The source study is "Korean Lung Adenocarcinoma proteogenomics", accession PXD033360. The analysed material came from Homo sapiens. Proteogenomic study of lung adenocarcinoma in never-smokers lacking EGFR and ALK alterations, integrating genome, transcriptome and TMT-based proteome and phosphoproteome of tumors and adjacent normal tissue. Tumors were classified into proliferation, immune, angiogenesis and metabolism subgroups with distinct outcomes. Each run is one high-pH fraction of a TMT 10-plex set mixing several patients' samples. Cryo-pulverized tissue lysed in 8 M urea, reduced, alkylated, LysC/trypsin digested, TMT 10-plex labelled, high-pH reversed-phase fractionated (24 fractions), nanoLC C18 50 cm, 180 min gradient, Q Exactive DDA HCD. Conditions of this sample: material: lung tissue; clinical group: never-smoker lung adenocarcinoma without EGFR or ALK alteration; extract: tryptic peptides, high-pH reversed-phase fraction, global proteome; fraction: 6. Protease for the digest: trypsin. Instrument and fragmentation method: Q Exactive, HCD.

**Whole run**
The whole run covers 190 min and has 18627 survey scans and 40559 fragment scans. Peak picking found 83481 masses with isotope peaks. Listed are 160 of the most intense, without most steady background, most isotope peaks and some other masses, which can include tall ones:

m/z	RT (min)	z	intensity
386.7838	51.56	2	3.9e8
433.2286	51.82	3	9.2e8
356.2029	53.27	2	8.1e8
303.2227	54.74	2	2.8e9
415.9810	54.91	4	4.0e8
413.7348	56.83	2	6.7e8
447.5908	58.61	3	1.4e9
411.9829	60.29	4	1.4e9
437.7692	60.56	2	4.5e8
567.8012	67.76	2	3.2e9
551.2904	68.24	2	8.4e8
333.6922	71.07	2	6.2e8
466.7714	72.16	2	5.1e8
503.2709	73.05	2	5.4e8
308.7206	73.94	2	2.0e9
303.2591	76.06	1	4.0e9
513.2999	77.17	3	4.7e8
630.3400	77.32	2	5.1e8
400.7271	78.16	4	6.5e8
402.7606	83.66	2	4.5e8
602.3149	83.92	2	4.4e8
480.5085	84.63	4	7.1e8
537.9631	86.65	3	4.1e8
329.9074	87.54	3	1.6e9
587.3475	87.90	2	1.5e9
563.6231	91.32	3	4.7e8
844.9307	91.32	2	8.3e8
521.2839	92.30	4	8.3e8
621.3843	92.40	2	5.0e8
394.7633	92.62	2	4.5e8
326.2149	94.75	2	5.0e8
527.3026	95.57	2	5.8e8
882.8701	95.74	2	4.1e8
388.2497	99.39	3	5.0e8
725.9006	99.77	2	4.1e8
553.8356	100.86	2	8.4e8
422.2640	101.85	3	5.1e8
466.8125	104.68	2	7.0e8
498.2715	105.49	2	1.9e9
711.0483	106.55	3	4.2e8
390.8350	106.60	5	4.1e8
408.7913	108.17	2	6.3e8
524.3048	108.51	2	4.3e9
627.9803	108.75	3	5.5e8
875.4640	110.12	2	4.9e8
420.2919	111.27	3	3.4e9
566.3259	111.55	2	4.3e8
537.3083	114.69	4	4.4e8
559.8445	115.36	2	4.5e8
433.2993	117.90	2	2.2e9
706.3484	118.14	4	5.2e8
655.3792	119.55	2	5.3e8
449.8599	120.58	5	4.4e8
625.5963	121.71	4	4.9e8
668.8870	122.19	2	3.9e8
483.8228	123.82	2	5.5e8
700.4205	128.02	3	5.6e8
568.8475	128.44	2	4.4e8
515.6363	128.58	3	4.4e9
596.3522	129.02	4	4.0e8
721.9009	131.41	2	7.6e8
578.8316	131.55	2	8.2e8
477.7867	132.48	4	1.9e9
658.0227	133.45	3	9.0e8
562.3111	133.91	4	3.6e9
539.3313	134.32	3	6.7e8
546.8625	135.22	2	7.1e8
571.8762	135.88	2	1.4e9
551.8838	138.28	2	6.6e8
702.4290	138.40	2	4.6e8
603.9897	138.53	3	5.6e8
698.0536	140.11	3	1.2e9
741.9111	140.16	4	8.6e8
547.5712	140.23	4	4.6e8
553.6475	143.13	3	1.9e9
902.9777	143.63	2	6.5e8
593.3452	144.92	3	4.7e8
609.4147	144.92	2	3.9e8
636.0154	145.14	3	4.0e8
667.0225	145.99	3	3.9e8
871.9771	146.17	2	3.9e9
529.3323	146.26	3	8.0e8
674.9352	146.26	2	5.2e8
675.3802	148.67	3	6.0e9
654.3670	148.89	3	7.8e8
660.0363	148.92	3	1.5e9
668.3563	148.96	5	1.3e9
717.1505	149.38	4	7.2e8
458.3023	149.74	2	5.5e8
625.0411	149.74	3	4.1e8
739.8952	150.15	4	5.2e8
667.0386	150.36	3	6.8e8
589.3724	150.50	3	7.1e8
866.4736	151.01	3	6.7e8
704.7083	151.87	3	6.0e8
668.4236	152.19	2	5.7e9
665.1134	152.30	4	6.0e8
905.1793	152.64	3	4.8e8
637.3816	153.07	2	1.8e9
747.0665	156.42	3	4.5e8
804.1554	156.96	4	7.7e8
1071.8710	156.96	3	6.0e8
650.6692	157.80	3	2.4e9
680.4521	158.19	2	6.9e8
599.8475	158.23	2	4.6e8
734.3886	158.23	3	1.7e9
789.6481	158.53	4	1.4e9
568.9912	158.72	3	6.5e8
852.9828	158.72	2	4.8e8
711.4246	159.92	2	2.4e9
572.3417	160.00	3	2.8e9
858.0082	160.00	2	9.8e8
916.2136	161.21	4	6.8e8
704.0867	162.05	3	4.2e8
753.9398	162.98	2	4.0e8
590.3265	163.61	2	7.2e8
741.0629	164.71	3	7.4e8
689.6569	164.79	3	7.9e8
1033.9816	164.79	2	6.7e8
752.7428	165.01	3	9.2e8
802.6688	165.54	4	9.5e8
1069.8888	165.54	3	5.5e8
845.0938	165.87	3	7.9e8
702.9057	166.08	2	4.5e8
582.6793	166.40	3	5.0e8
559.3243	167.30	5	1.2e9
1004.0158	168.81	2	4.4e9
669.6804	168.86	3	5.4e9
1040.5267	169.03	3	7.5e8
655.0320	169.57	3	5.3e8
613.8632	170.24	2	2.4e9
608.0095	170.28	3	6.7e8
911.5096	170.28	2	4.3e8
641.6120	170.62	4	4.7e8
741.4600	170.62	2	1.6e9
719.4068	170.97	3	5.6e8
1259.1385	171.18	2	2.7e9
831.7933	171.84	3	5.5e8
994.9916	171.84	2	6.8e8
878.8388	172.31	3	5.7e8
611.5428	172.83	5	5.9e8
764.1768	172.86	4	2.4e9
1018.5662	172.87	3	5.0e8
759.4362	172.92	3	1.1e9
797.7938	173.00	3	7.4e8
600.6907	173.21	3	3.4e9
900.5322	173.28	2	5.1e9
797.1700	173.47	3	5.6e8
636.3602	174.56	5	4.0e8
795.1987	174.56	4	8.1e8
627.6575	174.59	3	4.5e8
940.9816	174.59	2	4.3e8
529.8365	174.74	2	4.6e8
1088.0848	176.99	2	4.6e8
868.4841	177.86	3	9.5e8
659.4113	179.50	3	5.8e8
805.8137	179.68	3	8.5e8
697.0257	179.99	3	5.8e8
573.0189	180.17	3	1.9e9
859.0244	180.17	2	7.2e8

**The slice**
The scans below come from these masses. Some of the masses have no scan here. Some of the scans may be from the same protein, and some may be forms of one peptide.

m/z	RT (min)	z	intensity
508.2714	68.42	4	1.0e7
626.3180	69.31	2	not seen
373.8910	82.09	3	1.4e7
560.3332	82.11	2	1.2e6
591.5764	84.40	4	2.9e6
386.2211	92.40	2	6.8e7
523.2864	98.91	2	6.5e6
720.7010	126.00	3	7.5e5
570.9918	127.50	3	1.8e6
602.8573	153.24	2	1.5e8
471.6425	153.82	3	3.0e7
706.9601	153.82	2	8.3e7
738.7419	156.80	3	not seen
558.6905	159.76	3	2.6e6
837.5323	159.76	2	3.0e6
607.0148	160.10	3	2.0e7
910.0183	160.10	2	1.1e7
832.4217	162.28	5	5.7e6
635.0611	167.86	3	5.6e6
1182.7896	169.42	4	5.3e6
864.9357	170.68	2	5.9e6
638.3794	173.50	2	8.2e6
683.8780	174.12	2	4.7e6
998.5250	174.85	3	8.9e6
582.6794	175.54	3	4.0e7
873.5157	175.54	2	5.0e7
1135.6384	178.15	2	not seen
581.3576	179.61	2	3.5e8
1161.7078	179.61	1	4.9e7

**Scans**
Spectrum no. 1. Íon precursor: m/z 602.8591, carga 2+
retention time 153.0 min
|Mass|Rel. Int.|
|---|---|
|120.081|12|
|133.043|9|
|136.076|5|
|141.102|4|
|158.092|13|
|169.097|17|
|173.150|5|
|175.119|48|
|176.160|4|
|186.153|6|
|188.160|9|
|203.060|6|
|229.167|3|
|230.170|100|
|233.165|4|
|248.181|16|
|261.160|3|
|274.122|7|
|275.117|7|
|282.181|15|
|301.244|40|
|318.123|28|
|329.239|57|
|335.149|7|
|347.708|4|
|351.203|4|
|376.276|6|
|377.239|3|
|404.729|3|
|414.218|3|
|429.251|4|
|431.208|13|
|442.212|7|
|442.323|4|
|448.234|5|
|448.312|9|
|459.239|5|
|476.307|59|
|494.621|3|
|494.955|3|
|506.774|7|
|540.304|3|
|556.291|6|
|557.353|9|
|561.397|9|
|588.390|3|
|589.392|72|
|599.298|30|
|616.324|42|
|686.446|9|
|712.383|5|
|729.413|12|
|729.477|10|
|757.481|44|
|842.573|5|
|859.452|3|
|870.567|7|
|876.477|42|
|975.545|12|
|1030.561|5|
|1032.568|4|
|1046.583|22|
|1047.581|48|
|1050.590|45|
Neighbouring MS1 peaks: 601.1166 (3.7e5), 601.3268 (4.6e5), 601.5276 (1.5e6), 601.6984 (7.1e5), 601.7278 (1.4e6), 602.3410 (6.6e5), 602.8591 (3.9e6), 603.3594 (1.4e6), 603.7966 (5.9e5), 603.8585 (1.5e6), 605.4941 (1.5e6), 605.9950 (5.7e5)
ID: [TMT6plex]-VFLPALC[Carbamidomethyl]R
ID confidence: 0.99
Fragment matches:
tag ion: 230.170
b3: 589.392
b2: 476.307
b1: 329.239
y1: 175.119
b5: 757.481
y7: 876.477
y5: 616.324
a1: 301.244
y5-17: 599.298
y2-17: 318.123
int PA: 169.097
int LPA: 282.181
y1-17: 158.092
y3-17: 431.208
y6: 729.413
imm F: 120.081
a2: 448.312
b4: 686.446
a3: 561.397
imm C(cam): 133.043
y2: 335.149
b6: 870.567
int LC[Carbamidomethyl]: 274.122
int PALC[Carbamidomethyl]: 442.212
a6: 842.573
y6-17: 712.383
y3: 448.234
int FLPA: 429.251
int FL-28: 233.165
int PA-28: 141.102
y7-17: 859.452
int FL: 261.160

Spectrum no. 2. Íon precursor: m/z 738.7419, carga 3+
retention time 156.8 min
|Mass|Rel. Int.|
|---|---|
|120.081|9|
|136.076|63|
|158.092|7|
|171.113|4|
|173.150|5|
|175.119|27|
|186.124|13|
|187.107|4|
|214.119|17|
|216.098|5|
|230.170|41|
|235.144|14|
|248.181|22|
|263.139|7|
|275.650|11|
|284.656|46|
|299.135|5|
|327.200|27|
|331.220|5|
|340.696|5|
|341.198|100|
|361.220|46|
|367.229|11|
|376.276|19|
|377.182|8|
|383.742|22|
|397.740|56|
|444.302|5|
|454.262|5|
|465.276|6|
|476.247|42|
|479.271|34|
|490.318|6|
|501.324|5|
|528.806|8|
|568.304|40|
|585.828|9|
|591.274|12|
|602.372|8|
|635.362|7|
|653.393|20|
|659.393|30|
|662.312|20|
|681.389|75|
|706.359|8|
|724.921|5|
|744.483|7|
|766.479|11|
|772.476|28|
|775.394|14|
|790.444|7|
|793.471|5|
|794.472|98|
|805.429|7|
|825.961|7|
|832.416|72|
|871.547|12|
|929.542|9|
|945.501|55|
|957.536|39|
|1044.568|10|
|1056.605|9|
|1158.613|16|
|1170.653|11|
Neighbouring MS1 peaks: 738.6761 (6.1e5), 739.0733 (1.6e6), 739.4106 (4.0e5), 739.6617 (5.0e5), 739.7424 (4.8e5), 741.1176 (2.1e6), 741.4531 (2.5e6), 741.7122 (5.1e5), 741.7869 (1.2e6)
ID: [TMT6plex]-HSNLLYVNVIGLADDSVR
ID confidence: 0.99
Fragment matches:
b4^2: 341.198
b5: 794.472
b4: 681.389
y8: 832.416
imm Y: 136.076
b5^2: 397.740
y9: 945.501
b3^2: 284.656
y3: 361.220
y4: 476.247
tag ion: 230.170
b3: 568.304
b6: 957.536
b6^2: 479.271
y1: 175.119
int NVI: 327.200
a4: 653.393
y6: 662.312
int VN: 214.119
y11: 1158.613
int YV-28: 235.144
y7: 775.394
int VN-28: 186.124
y5: 591.274
b1: 367.229
a5: 766.479
b8: 1170.653
b3-18^2: 275.650
y10: 1044.568
a6: 929.542
b7: 1056.605
b8^2: 585.828
b7^2: 528.806
int YVN: 377.182
y1-17: 158.092
int YV: 263.139
b9^2: 635.362
b2: 454.262
int IG: 171.113
int SV: 187.107

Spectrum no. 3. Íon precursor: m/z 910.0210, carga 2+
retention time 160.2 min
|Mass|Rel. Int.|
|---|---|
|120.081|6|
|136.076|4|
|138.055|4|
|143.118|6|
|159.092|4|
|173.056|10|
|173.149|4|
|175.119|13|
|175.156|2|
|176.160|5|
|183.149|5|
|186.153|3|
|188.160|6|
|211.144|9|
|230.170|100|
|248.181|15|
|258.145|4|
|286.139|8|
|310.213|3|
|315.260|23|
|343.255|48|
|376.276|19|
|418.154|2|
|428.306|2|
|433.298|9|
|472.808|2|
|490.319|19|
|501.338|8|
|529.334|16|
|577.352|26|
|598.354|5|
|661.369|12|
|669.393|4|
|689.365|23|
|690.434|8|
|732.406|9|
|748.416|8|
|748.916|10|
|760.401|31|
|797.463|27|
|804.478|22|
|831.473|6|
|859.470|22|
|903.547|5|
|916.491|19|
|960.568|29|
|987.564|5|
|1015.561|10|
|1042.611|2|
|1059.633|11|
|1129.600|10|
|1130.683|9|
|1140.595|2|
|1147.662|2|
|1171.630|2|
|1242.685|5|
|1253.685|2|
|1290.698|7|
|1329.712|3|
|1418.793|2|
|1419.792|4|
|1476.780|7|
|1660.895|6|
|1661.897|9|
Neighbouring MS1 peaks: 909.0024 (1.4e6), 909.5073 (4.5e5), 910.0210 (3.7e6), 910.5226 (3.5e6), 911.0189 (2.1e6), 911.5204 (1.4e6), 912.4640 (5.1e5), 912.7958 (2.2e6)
ID: [TMT6plex]-LWC[Carbamidomethyl]AVGVNLSGGK[TMT6plex]
ID confidence: 0.99
Fragment matches:
tag ion: 230.170
b1: 343.255
b4: 760.401
y8: 960.568
y4: 577.352
b3: 689.365
a1: 315.260
y6: 804.478
b5: 859.470
y1: 376.276
b6: 916.491
y3: 490.319
b2: 529.334
a3: 661.369
y9: 1059.633
b8: 1129.600
b7: 1015.561
a4: 732.406
y10: 1130.683
y2: 433.298
a2: 501.338
y5: 690.434
y11: 1290.698
y12: 1476.780
a5: 831.473
y7: 903.547
b9: 1242.685
a7: 987.564
int LSG: 258.145
imm W: 159.092
b10: 1329.712
int WC[Carbamidomethyl]A: 418.154
y9-17: 1042.611

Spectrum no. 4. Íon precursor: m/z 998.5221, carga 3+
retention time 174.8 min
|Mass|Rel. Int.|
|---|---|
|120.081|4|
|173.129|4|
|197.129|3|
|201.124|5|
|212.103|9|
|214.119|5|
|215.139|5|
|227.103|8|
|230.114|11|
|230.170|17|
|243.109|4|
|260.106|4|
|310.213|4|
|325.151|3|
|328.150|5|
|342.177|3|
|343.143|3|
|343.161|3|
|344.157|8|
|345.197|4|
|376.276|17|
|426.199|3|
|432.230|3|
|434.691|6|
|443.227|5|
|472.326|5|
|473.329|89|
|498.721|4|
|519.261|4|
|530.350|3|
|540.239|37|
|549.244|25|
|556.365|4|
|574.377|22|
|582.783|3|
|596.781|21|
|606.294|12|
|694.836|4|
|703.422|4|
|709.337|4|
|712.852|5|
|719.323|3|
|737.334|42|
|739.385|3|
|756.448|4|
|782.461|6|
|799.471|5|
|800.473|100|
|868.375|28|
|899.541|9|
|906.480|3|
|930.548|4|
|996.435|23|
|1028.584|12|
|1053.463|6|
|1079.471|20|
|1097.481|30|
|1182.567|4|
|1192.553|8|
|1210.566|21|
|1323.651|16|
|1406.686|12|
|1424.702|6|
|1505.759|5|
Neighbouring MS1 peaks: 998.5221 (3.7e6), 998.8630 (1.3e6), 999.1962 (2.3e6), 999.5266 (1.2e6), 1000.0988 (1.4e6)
ID: [TMT6plex]-DSSSMMQTLLTVTQNVEVPETPK[TMT6plex]
ID confidence: 0.99
Fragment matches:
y5: 800.473
y2: 473.329
b5: 737.334
b8: 1097.481
b6: 868.375
b7: 996.435
y3: 574.377
b9: 1210.566
b8-18: 1079.471
tag ion: 230.170
y1: 376.276
b10: 1323.651
b11-18: 1406.686
b4: 606.294
y7: 1028.584
int QT: 230.114
y6: 899.541
int QT-18: 212.103
b9-18: 1192.553
int PE: 227.103
int TQN: 344.157
b11: 1424.702
y5-18: 782.461
int TV: 201.124
int TL: 215.139
b12-18: 1505.759
int PET: 328.150
int NV: 214.119
int VTQN: 443.227
b3: 519.261
a5: 709.337
int MQ: 260.106
y3-18: 556.365
b1: 345.197
a9: 1182.567
y4: 703.422
int TV-28: 173.129
int QN: 243.109
b5-18: 719.323
int NVE: 343.161
int QNV: 342.177
b2: 432.230
int VP: 197.129
int NVE-18: 325.151

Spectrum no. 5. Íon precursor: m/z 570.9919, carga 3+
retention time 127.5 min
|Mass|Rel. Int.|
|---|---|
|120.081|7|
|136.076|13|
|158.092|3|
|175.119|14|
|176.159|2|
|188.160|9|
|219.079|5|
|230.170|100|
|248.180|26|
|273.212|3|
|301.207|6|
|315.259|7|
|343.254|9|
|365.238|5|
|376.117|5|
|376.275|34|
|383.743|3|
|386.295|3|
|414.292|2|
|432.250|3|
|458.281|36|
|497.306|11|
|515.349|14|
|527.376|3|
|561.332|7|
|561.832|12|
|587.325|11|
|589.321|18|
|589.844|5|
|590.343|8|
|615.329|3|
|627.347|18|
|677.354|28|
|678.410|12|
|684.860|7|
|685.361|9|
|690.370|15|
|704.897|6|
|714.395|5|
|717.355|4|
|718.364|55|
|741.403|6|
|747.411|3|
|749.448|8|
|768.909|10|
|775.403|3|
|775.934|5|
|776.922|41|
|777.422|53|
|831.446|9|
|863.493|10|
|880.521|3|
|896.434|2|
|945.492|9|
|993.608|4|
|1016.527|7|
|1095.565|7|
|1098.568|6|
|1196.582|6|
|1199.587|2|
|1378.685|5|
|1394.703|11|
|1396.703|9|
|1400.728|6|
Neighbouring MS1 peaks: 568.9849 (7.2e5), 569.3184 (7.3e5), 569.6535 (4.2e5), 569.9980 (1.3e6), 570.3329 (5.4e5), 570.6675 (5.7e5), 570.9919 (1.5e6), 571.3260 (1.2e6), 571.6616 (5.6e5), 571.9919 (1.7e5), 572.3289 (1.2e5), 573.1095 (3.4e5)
ID: [TMT6plex]-LDMEINAYRK[TMT6plex]
ID confidence: 0.99
Fragment matches:
tag ion: 230.170
b4: 718.364
b2: 458.281
y1: 376.275
b3: 589.321
y8^2: 627.347
a4: 690.370
y2-17: 515.349
imm Y: 136.076
y7^2: 561.832
y3-17: 678.410
y6^2: 497.306
y5-17: 863.493
b5: 831.446
b6: 945.492
b1: 343.254
y9^2 13C: 685.361
y4-17: 749.448
a1: 315.259
b7: 1016.527
y9^2: 684.860
a3: 561.332
int DME: 376.117
y6: 993.608
y4^2: 383.743
y5-17^2: 432.250
y5: 880.521

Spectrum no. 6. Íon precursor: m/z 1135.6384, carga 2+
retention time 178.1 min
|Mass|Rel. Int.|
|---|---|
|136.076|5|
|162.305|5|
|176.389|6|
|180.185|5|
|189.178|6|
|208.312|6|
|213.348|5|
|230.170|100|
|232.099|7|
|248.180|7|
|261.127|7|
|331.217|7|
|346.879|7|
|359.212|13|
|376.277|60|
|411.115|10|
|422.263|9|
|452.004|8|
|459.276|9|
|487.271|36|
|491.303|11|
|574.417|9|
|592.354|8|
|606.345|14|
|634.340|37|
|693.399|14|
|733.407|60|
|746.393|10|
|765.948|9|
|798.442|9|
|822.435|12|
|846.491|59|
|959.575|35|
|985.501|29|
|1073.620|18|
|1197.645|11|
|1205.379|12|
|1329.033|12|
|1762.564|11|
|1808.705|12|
ID: [TMT6plex]-EQFVLLNLVYETTDK[TMT6plex]
ID confidence: 0.99
Fragment matches:
tag ion: 230.170
y1: 376.277
b4: 733.407
b5: 846.491
b3: 634.340
b2: 487.271
b6: 959.575
y6: 985.501
b7: 1073.620
a3: 606.345
y4: 693.399
b1: 359.212
y5: 822.435
y8: 1197.645
y2: 491.303
a2: 459.276
y3: 592.354
a1: 331.217
imm Y: 136.076

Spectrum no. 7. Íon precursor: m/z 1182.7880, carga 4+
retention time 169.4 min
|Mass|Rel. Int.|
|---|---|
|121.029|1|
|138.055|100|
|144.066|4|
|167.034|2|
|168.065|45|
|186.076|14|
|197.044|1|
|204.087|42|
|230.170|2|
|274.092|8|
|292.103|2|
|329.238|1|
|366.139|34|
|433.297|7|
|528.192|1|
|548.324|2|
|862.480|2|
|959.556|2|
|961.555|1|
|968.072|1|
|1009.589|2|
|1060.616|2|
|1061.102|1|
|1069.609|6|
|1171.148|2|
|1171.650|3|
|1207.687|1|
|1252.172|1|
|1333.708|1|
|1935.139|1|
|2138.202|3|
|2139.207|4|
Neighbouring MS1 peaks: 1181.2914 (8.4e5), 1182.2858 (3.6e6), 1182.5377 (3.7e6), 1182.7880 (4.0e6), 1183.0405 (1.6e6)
ID: [TMT6plex]-VANLTFVVNSLDGK[TMT6plex], glycosylated (about 2791 Da of glycan, composition uncertain), taking the precursor as the M+2 isotope peak
ID confidence: 0.90
Fragment matches:
oxonium HexNAc fragment: 138.055
oxonium HexNAc-2H2O: 168.065
oxonium HexNAc: 204.087
oxonium HexHexNAc: 366.139
oxonium HexNAc-H2O: 186.076
y2: 433.297
Y1^2: 1069.609
Y1 13C: 2139.207
oxonium HexNAc fragment: 144.066
Y2^2 13C: 1171.650
Y1: 2138.202
tag ion: 230.170
y3: 548.324
Y2^2: 1171.148
y6: 862.480
y8: 1060.616
Y3^2: 1252.172
y7: 961.555
Y0: 1935.139
b1: 329.238
y9: 1207.687
Y0^2: 968.072
oxonium Hex2HexNAc: 528.192

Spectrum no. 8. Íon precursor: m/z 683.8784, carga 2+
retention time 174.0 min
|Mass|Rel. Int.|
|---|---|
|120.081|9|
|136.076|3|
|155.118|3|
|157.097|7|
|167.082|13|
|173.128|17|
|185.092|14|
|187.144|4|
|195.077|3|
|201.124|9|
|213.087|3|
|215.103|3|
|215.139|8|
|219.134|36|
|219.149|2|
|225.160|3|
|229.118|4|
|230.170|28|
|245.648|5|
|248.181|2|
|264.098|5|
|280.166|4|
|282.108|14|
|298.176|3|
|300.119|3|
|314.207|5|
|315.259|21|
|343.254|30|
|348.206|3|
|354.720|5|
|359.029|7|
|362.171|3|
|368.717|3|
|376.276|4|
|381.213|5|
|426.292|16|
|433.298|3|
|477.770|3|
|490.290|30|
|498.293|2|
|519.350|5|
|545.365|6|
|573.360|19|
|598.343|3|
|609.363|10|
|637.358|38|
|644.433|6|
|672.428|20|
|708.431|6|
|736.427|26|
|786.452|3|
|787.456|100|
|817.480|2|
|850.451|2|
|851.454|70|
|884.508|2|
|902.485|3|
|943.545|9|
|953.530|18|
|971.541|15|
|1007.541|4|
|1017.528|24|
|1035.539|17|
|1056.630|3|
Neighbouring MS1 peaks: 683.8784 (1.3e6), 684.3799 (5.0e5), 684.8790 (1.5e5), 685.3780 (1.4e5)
ID: [TMT6plex]-IM[Oxidation]FVDPSLTV
ID confidence: 0.99
Fragment matches:
b5-64: 787.456
b5: 851.454
b3: 637.358
y2: 219.134
b2: 490.290
b1: 343.254
tag ion: 230.170
b4: 736.427
b7-18: 1017.528
a1: 315.259
b4-64: 672.428
b3-64: 573.360
b7: 1035.539
b2-64: 426.292
b7-64: 971.541
int PS: 185.092
int DPS-18: 282.108
int PS-18: 167.082
a3: 609.363
y2-18: 201.124
imm F: 120.081
int LT: 215.139
int PS-28: 157.097
a4: 708.431
y3-18: 314.207
int LT-28: 187.144
a7: 1007.541
int PSL-18: 280.166
int DPS: 300.119
int DP: 213.087
int PSL: 298.176
int VD: 215.103
int FVD: 362.171
b6-64: 884.508
y5-18: 498.293

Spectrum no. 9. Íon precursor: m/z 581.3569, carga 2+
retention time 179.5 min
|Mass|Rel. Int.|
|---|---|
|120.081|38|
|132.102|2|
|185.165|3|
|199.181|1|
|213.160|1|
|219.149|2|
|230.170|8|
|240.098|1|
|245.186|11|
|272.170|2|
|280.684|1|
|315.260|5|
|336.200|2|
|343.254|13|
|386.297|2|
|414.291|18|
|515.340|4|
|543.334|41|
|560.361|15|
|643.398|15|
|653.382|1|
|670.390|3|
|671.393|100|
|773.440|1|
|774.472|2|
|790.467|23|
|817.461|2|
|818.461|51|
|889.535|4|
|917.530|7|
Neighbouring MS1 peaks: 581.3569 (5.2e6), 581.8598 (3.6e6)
ID: [TMT6plex]-LAEQFVLL
ID confidence: 0.99
Fragment matches:
b4: 671.393
b5: 818.461
b3: 543.334
imm F: 120.081
a5: 790.467
b2: 414.291
a4: 643.398
b1: 343.254
y2: 245.186
tag ion: 230.170
b6: 917.530
a1: 315.260
a3: 515.340
a6: 889.535
int VL-28: 185.165
a2: 386.297
y1: 132.102
int VL: 213.160
b4-18: 653.382

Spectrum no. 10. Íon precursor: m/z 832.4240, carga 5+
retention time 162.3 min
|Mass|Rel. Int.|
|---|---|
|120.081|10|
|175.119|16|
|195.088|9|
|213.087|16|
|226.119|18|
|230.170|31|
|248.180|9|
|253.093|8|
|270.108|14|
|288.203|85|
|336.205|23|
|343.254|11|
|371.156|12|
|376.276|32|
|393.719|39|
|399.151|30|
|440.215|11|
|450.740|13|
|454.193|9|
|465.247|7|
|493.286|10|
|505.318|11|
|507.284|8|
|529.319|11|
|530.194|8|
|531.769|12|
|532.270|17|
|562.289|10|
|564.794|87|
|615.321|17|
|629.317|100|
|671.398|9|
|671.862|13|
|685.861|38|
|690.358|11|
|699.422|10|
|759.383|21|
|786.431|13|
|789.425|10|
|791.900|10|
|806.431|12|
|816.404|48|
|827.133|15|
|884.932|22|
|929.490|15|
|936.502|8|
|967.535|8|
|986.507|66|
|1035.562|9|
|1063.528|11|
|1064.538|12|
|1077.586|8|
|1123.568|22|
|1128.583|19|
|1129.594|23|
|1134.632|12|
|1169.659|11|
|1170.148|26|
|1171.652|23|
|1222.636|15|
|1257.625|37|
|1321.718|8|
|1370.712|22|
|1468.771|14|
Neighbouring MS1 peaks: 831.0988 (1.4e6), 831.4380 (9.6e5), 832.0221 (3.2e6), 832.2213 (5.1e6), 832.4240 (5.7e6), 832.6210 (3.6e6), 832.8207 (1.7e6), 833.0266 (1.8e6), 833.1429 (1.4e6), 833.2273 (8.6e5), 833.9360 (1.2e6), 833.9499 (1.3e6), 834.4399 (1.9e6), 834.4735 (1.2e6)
ID: [TMT6plex]-RGIDDNLDEIPDGEMPQVDHLVFVVHGIGPVC[Carbamidomethyl]DLR via the M+2 peak
ID confidence: 0.95
Fragment matches:
b9^2: 629.317
b8^2: 564.794
y2: 288.203
y9: 986.507
y7: 816.404
b5^2: 393.719
b10^2: 685.861
b9: 1257.625
tag ion: 230.170
int PDGE: 399.151
b8 13C: 1129.594
b4^2: 336.205
b14^2: 884.932
y10: 1123.568
b10: 1370.712
y6: 759.383
b8: 1128.583
int PQ: 226.119
int PD: 213.087
y1: 175.119
y11: 1222.636
y8: 929.490
int PDG: 270.108
y13: 1468.771
b6^2: 450.740
b5: 786.431
int PQVD: 440.215
int PQVDHL: 690.358
y10^2: 562.289
b12^2: 791.900
imm F: 120.081
int HG: 195.088
b4: 671.398
int DH: 253.093
b7^2: 507.284
int PDGEM: 530.194
y8^2: 465.247

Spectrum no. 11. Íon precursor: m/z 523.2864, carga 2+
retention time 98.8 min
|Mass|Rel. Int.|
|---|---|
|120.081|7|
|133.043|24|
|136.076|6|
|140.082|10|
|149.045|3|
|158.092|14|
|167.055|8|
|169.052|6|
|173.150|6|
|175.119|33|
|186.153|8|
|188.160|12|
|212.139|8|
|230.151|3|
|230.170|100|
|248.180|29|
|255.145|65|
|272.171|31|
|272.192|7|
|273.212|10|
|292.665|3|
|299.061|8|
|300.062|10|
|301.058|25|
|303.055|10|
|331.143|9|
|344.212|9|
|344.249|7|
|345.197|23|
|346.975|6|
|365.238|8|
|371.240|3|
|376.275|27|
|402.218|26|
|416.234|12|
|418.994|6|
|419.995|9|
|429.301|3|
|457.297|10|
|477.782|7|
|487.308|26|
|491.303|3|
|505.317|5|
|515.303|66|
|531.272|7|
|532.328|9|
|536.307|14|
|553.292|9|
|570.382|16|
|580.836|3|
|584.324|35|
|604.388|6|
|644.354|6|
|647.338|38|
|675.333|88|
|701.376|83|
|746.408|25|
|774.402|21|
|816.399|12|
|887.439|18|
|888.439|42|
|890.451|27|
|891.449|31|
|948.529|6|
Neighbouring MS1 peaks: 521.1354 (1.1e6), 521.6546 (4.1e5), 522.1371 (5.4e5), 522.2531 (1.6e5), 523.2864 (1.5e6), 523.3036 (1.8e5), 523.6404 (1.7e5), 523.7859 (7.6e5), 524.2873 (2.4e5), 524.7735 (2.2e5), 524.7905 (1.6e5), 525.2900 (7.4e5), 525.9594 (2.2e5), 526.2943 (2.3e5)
ID: [TMT6plex]-DGLC[Carbamidomethyl]VPR
ID confidence: 0.99
Fragment matches:
tag ion: 230.170
b4: 675.333
y6: 701.376
b3: 515.303
y2-17: 255.145
a4: 647.338
y1: 175.119
y2: 272.171
a3: 487.308
b2: 402.218
a5: 746.408
imm C(cam): 133.043
b1: 345.197
b5: 774.402
y1-17: 158.092
int GLC[Carbamidomethyl]: 331.143
y4: 531.272
y5: 644.354
y3: 371.240

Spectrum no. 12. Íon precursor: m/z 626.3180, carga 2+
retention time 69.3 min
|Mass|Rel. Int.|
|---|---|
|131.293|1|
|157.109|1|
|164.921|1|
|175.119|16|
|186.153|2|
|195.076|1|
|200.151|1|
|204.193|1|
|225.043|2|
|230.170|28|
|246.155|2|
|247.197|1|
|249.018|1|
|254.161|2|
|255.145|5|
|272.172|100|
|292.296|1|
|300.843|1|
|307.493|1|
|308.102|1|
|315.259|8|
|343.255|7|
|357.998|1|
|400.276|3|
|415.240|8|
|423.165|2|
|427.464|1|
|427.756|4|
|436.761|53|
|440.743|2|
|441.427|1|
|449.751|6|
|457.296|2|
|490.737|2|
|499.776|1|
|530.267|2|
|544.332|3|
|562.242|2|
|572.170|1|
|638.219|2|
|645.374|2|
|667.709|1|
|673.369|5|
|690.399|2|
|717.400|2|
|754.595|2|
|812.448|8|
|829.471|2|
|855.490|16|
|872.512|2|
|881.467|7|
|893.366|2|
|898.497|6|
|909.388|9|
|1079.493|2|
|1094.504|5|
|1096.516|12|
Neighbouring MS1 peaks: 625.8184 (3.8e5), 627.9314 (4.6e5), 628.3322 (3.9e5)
ID: [TMT6plex]-IGGSERC[Trioxidation]PR
ID confidence: 0.90
Fragment matches:
y2: 272.172
tag ion: 230.170
y1: 175.119
y8: 909.388
a1: 315.259
b6-17: 812.448
b6^2: 415.240
b1: 343.255
y2-17: 255.145
b5: 673.369
b2: 400.276
b4: 544.332
y3: 423.165
b6: 829.471
b7^2: 490.737
y2-18: 254.161
y4-17: 562.242
b3: 457.296
a5: 645.374
y1-18: 157.109
int RC[Trioxidation]: 308.102

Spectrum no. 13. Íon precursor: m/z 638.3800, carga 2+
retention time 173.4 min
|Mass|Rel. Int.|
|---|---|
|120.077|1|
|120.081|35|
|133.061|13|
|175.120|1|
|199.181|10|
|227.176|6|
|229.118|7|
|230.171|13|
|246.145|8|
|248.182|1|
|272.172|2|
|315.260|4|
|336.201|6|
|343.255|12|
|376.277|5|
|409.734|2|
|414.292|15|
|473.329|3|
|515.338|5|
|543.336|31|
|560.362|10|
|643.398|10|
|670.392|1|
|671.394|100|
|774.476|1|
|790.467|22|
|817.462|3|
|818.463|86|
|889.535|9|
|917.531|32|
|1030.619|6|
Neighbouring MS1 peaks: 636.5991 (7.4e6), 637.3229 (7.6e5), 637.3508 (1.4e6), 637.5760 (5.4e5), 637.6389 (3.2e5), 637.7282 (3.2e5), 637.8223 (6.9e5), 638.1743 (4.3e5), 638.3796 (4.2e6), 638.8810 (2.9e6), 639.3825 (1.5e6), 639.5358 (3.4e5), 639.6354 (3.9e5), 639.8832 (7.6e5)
Against scan 9, this peptide measures about 114.05 Da heavier. The peaks in common include that scan's b1, b2, b3, b4, b5 and b6. Moved by the same mass: scan 9's y1 to 246.145 (y2 here).
ID: [TMT6plex]-LAEQFVLLN
ID confidence: 0.99
Fragment matches:
b4: 671.394
b5: 818.463
imm F: 120.081
b6: 917.531
b3: 543.336
a5: 790.467
b2: 414.292
tag ion: 230.171
y1: 133.061
b1: 343.255
int LL-28: 199.181
a4: 643.398
a6: 889.535
y2: 246.145
y2-17: 229.118
int LL: 227.176
b7: 1030.619
a3: 515.338
a1: 315.260

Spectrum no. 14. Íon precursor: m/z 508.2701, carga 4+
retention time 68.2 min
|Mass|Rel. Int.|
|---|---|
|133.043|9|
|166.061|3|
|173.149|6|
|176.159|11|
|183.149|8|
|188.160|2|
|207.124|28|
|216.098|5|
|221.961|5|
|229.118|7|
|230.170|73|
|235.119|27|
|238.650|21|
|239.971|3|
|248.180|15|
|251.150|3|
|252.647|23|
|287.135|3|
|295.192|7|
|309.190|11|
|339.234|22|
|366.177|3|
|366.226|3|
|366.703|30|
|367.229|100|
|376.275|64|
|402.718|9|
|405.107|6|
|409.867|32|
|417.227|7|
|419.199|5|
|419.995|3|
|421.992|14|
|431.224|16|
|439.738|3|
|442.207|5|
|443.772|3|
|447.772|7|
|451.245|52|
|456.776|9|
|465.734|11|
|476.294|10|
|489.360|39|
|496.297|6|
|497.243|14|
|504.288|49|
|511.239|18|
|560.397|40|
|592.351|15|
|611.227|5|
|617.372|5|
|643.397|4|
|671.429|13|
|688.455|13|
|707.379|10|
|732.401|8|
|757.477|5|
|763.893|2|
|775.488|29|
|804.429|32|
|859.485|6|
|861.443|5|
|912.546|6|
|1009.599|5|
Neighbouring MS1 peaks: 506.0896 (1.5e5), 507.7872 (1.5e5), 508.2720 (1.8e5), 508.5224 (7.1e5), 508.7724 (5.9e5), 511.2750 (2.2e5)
ID: [TMT6plex]-HHLDEC[Carbamidomethyl]PHSQALK[TMT6plex]
ID confidence: 0.99
Fragment matches:
b1: 367.229
tag ion: 230.170
y1: 376.275
b2: 504.288
y3: 560.397
y2: 489.360
b4^2: 366.703
y5: 775.488
int PH-28: 207.124
int PH: 235.119
b2^2: 252.647
a1: 339.234
b6^2: 511.239
b5^2: 431.224
y4-17: 671.429
y4: 688.455
b3^2: 309.190
a2: 476.294
imm C(cam): 133.043
y6^2: 456.776
b4: 732.401
y6-18^2: 447.772
int LD: 229.118
y7-18^2: 496.297
y6: 912.546
int DEC[Carbamidomethyl]: 405.107
y5-18: 757.477
y7: 1009.599
b3: 617.372
int SQ: 216.098
b5: 861.443
b8^3: 419.199
int SQA: 287.135
int HL: 251.150
int HLD: 366.177
y11^2: 763.893

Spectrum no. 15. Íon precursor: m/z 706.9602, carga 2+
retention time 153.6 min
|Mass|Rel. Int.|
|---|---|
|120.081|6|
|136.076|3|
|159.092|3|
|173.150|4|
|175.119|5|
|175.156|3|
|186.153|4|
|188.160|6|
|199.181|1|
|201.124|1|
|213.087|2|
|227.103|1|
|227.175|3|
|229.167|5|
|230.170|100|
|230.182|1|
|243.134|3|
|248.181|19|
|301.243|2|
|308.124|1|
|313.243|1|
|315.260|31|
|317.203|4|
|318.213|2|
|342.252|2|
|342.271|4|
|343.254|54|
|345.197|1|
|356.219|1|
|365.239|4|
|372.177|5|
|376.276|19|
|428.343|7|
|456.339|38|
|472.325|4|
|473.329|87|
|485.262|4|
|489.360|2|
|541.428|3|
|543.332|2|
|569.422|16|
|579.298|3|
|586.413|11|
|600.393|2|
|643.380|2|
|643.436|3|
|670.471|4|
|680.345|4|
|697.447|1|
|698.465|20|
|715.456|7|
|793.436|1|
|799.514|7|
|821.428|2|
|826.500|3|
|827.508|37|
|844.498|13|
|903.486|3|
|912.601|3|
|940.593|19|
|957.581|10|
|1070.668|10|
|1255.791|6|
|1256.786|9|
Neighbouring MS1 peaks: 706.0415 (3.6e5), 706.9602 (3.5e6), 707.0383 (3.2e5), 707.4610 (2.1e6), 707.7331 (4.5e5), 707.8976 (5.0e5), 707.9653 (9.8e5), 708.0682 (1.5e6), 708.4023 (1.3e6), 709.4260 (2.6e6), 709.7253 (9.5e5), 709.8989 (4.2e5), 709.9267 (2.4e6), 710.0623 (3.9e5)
ID: [TMT6plex]-IIIEELPK[TMT6plex]
ID confidence: 0.99
Fragment matches:
tag ion: 230.170
y2: 473.329
b1: 343.254
b2: 456.339
b5: 827.508
a1: 315.260
b4: 698.465
b6: 940.593
y1: 376.276
b3: 569.422
y5: 844.498
y3: 586.413
y6: 957.581
y7: 1070.668
a2: 428.343
a5: 799.514
y4: 715.456
int IEE: 372.177
int IIEE: 485.262
a4: 670.471
int II: 227.175
int IE: 243.134
a3: 541.428
a6: 912.601
int II-28: 199.181
y4-18: 697.447
int IIE: 356.219

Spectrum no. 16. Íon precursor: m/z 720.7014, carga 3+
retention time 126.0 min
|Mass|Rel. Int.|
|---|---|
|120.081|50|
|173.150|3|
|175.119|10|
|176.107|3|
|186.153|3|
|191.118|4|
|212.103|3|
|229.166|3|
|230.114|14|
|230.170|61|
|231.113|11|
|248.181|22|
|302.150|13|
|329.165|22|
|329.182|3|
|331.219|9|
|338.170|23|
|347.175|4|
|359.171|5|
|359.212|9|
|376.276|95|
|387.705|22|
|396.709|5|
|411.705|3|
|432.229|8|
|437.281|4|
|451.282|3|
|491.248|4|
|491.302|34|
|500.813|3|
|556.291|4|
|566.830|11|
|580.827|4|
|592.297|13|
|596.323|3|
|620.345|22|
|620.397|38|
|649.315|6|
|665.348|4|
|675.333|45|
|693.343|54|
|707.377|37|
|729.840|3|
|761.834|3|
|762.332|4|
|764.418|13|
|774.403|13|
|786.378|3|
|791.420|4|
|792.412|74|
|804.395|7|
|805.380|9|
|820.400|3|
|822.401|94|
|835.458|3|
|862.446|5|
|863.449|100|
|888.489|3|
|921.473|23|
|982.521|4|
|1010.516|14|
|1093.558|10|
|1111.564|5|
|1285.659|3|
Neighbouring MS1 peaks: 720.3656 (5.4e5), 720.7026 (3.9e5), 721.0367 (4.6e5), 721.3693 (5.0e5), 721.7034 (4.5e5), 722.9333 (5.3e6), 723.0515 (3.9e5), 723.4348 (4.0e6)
ID: [TMT6plex]-TC[Carbamidomethyl]TTVAFTQVN[Deamidated]SEDK[TMT6plex]
ID confidence: 0.99
Fragment matches:
b6: 863.449
y1: 376.276
y5: 822.401
b5: 792.412
tag ion: 230.170
b4: 693.343
imm F: 120.081
b4-18: 675.333
y4: 707.377
y2: 491.302
y6: 921.473
y3: 620.345
b7: 1010.516
int TQ: 230.114
b3: 592.297
b5-18: 774.403
a5: 764.418
b8-18: 1093.558
y5-17: 805.380
b1: 331.219
y5-18: 804.395
b8: 1111.564
b2: 491.248
a4: 665.348
a7: 982.521
int TQV: 329.182
a6: 835.458
int TQ-18: 212.103
y5^2: 411.705

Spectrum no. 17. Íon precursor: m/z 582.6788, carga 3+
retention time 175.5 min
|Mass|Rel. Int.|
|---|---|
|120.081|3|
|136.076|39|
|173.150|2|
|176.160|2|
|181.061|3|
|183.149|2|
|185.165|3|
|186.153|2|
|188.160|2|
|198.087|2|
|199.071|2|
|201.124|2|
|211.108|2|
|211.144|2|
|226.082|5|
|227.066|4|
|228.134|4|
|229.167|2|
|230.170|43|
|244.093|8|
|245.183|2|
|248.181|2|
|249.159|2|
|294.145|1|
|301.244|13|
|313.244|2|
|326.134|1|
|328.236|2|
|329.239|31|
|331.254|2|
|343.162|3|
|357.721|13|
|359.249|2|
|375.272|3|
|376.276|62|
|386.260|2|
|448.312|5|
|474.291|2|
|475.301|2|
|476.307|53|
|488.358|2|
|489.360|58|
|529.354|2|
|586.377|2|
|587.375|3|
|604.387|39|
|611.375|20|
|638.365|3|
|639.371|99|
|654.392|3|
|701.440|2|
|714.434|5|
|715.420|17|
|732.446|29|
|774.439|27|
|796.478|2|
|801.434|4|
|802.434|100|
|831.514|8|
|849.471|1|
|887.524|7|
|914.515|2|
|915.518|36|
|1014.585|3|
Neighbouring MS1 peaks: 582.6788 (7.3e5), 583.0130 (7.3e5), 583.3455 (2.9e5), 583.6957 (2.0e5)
ID: [TMT6plex]-VFYYLVQDLK[TMT6plex]
ID confidence: 0.99
Fragment matches:
b4: 802.434
b3: 639.371
y1: 376.276
y2: 489.360
b2: 476.307
tag ion: 230.170
y3: 604.387
imm Y: 136.076
b5: 915.518
b1: 329.239
y4: 732.446
a4: 774.439
a3: 611.375
y4-17: 715.420
a1: 301.244
y4-18^2: 357.721
y5: 831.514
int QD: 244.093
a5: 887.524
a2: 448.312
y4-18: 714.434
int VQ: 228.134
b6: 1014.585
int VQD: 343.162
imm F: 120.081
y3-18: 586.377
y1-17: 359.249
y2^2: 245.183

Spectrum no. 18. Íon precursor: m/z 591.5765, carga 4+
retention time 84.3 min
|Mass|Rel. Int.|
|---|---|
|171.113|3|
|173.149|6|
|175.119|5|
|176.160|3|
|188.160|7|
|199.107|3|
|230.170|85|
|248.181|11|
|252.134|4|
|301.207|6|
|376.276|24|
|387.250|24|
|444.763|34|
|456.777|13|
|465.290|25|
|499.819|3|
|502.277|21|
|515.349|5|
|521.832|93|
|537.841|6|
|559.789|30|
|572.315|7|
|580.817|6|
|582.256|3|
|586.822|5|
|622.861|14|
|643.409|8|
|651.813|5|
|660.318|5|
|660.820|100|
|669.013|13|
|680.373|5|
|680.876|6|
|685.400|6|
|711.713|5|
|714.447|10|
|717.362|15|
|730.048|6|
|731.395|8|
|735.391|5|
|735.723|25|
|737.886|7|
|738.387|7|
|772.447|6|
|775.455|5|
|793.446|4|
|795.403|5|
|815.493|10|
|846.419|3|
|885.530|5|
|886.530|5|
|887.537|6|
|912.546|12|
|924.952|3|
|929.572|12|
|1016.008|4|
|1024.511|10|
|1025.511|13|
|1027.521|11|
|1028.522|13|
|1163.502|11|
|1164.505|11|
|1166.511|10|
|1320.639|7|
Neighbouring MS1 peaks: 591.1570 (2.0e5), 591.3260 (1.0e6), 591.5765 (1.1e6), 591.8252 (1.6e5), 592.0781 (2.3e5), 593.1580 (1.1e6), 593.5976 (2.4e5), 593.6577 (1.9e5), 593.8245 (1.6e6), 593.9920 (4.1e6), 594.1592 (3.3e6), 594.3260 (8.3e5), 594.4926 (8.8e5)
ID: [TMT6plex]-AK[TMT6plex]DDDDSDIPTAQRK[TMT6plex] via the M+1 peak
ID confidence: 0.99
Fragment matches:
b8^2: 660.820
y7^2: 521.832
tag ion: 230.170
b4^2: 444.763
b6^2: 559.789
y6^2: 465.290
y1: 376.276
b3^2: 387.250
b5^2: 502.277
b9^2: 717.362
y9^2: 622.861
y6-17^2: 456.777
y6: 929.572
y6-17: 912.546
y4-17: 714.447
y5-17: 815.493
y3-17: 643.409
y11^2 13C: 738.387
y11^2: 737.886
b8: 1320.639
y10^2 13C: 680.876
b1: 301.207
y2-17: 515.349
precursor-18^4: 586.822
b8-18^2: 651.813
y12^2: 795.403
y10^2: 680.373
int PT-28: 171.113
int PT: 199.107

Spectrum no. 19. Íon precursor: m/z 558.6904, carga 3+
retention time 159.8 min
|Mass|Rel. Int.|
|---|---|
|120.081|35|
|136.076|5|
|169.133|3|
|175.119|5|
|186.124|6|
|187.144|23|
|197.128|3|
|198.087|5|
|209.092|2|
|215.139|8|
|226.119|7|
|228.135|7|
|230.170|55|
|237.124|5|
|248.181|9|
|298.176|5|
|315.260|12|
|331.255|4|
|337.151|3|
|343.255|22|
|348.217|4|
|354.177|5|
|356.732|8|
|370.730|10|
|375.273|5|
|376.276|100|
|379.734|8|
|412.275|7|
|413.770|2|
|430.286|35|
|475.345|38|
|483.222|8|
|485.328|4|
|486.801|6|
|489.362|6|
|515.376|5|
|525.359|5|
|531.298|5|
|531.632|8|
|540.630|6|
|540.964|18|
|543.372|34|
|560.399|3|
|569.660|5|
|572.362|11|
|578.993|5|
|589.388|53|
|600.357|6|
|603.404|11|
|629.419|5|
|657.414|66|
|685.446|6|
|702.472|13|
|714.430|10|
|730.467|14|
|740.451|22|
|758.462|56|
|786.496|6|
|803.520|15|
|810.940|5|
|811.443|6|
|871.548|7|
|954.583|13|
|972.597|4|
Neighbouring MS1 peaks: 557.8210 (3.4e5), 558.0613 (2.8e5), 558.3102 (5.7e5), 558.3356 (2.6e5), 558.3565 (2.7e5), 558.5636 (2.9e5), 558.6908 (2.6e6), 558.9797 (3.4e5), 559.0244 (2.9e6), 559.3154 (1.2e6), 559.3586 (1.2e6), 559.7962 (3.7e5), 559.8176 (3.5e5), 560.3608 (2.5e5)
ID: [TMT6plex]-ISLNTLTLNVK[TMT6plex]
ID confidence: 0.99
Fragment matches:
y1: 376.276
b4: 657.414
b5: 758.462
tag ion: 230.170
y3: 589.388
y2: 475.345
b2: 430.286
b3: 543.372
int TL-28: 187.144
b5-18: 740.451
b1: 343.255
y5: 803.520
a5: 730.467
y4: 702.472
b7-18: 954.583
a1: 315.260
y3-17: 572.362
int TL: 215.139
int LN: 228.135
b6: 871.548
b2-18: 412.275
y5-17: 786.496
y4-17: 685.446
b3-18: 525.359
a3: 515.376
a4: 629.419
b7: 972.597
int TL-18: 197.128

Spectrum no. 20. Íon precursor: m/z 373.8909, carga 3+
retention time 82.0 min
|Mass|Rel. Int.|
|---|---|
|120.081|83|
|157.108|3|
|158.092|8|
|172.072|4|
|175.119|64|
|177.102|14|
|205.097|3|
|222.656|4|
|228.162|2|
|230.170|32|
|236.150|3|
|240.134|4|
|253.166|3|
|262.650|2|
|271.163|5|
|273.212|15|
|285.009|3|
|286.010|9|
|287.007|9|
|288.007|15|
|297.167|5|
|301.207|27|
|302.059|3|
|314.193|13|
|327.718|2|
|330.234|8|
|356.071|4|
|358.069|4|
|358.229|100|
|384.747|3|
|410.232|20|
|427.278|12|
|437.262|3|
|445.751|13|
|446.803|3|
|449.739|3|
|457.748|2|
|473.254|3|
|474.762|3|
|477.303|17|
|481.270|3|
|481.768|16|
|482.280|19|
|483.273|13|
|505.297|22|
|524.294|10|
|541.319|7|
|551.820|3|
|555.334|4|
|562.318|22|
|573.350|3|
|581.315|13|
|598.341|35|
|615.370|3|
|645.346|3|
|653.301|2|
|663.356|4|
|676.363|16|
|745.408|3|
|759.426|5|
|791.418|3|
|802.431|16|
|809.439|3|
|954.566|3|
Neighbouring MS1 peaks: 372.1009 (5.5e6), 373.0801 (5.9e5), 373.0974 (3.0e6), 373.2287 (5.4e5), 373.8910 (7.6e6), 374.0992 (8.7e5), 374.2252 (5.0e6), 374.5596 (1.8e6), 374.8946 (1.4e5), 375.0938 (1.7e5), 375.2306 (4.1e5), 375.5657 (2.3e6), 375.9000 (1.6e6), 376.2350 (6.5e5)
ID: [TMT6plex]-AGFGNLRR
ID confidence: 0.99
Fragment matches:
b2: 358.229
imm F: 120.081
y1: 175.119
y5-17: 598.341
tag ion: 230.170
b1: 301.207
b3: 505.297
b4: 562.318
y7^2: 410.232
a3: 477.303
b5: 676.363
y7-17: 802.431
a1: 273.212
int GF-28: 177.102
y2-17: 314.193
y3-17: 427.278
y1-17: 158.092
a2: 330.234
y4-17: 541.319
y4-17^2: 271.163
y3^2: 222.656
int GN: 172.072
y6-17: 745.408
y1-18: 157.108
y5: 615.370
int GF: 205.097

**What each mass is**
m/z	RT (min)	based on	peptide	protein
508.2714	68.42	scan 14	[TMT6plex]-HHLDEC[Carbamidomethyl]PHSQALK[TMT6plex]	AGR2
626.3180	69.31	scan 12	[TMT6plex]-IGGSERC[Trioxidation]PR	CSRP1
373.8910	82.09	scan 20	[TMT6plex]-AGFGNLRR	FGL2
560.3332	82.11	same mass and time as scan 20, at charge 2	[TMT6plex]-AGFGNLRR	FGL2
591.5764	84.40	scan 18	[TMT6plex]-AK[TMT6plex]DDDDSDIPTAQRK[TMT6plex] via the M+1 peak	SPAG9
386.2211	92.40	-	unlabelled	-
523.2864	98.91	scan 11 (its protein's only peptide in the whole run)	[TMT6plex]-DGLC[Carbamidomethyl]VPR	APOM (rests on one peptide)
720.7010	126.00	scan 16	[TMT6plex]-TC[Carbamidomethyl]TTVAFTQVN[Deamidated]SEDK[TMT6plex]	RPL7A
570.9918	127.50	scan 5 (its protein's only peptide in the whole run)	[TMT6plex]-LDMEINAYRK[TMT6plex]	LMNB2 (rests on one peptide)
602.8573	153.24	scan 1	[TMT6plex]-VFLPALC[Carbamidomethyl]R	RPL7A
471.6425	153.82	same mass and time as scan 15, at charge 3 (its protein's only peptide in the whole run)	[TMT6plex]-IIIEELPK[TMT6plex]	CTHRC1 (rests on one peptide)
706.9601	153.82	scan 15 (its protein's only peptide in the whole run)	[TMT6plex]-IIIEELPK[TMT6plex]	CTHRC1 (rests on one peptide)
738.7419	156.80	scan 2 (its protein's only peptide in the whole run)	[TMT6plex]-HSNLLYVNVIGLADDSVR	PREPL (rests on one peptide)
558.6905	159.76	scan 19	[TMT6plex]-ISLNTLTLNVK[TMT6plex]	FLOT1
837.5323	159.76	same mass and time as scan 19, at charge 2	[TMT6plex]-ISLNTLTLNVK[TMT6plex]	FLOT1
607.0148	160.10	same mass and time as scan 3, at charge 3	[TMT6plex]-LWC[Carbamidomethyl]AVGVNLSGGK[TMT6plex]	SPAG9
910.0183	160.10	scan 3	[TMT6plex]-LWC[Carbamidomethyl]AVGVNLSGGK[TMT6plex]	SPAG9
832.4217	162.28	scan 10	[TMT6plex]-RGIDDNLDEIPDGEMPQVDHLVFVVHGIGPVC[Carbamidomethyl]DLR via the M+2 peak	SEC23IP
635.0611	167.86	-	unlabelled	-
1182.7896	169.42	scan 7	[TMT6plex]-VANLTFVVNSLDGK[TMT6plex] with an N-glycan of about 2791 Da, composition not settled, taking the precursor as the M+2 isotope peak	FGL2
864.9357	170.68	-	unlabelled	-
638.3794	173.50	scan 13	[TMT6plex]-LAEQFVLLN	AGR2
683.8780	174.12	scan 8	[TMT6plex]-IM[Oxidation]FVDPSLTV	AGR2 (or a close relative)
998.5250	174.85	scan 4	[TMT6plex]-DSSSMMQTLLTVTQNVEVPETPK[TMT6plex]	MAGED2
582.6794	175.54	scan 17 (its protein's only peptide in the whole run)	[TMT6plex]-VFYYLVQDLK[TMT6plex]	MAGOHB (or a close relative) (rests on one peptide)
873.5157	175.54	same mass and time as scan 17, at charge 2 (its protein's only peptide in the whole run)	[TMT6plex]-VFYYLVQDLK[TMT6plex]	MAGOHB (or a close relative) (rests on one peptide)
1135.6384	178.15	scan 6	[TMT6plex]-EQFVLLNLVYETTDK[TMT6plex]	AGR2
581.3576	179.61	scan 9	[TMT6plex]-LAEQFVLL	AGR2
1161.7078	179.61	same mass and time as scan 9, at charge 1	[TMT6plex]-LAEQFVLL	AGR2

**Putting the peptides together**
- Scans 1 and 16: 2 peptides of Large ribosomal subunit protein eL8 (RPL7A, P62424). These scans cover residues 168-175 and 198-212 of its 266 residues.
- Scans 3 and 18: 2 peptides of C-Jun-amino-terminal kinase-interacting protein 4 (SPAG9, O60271). These scans cover residues 487-501 and 687-699 of its 1321 residues.
- Scans 6, 8, 9, 13 and 14: 5 peptides of Anterior gradient protein 2 homolog (AGR2, O95994). These scans cover residues 76-88, 100-116 and 128-137 of its 175 residues. 1 of the peptides could also come from a close relative.
- Scans 7 and 20: 2 peptides of Fibroleukin (FGL2, Q14314). These scans cover residues 177-190 and 273-280 of its 439 residues.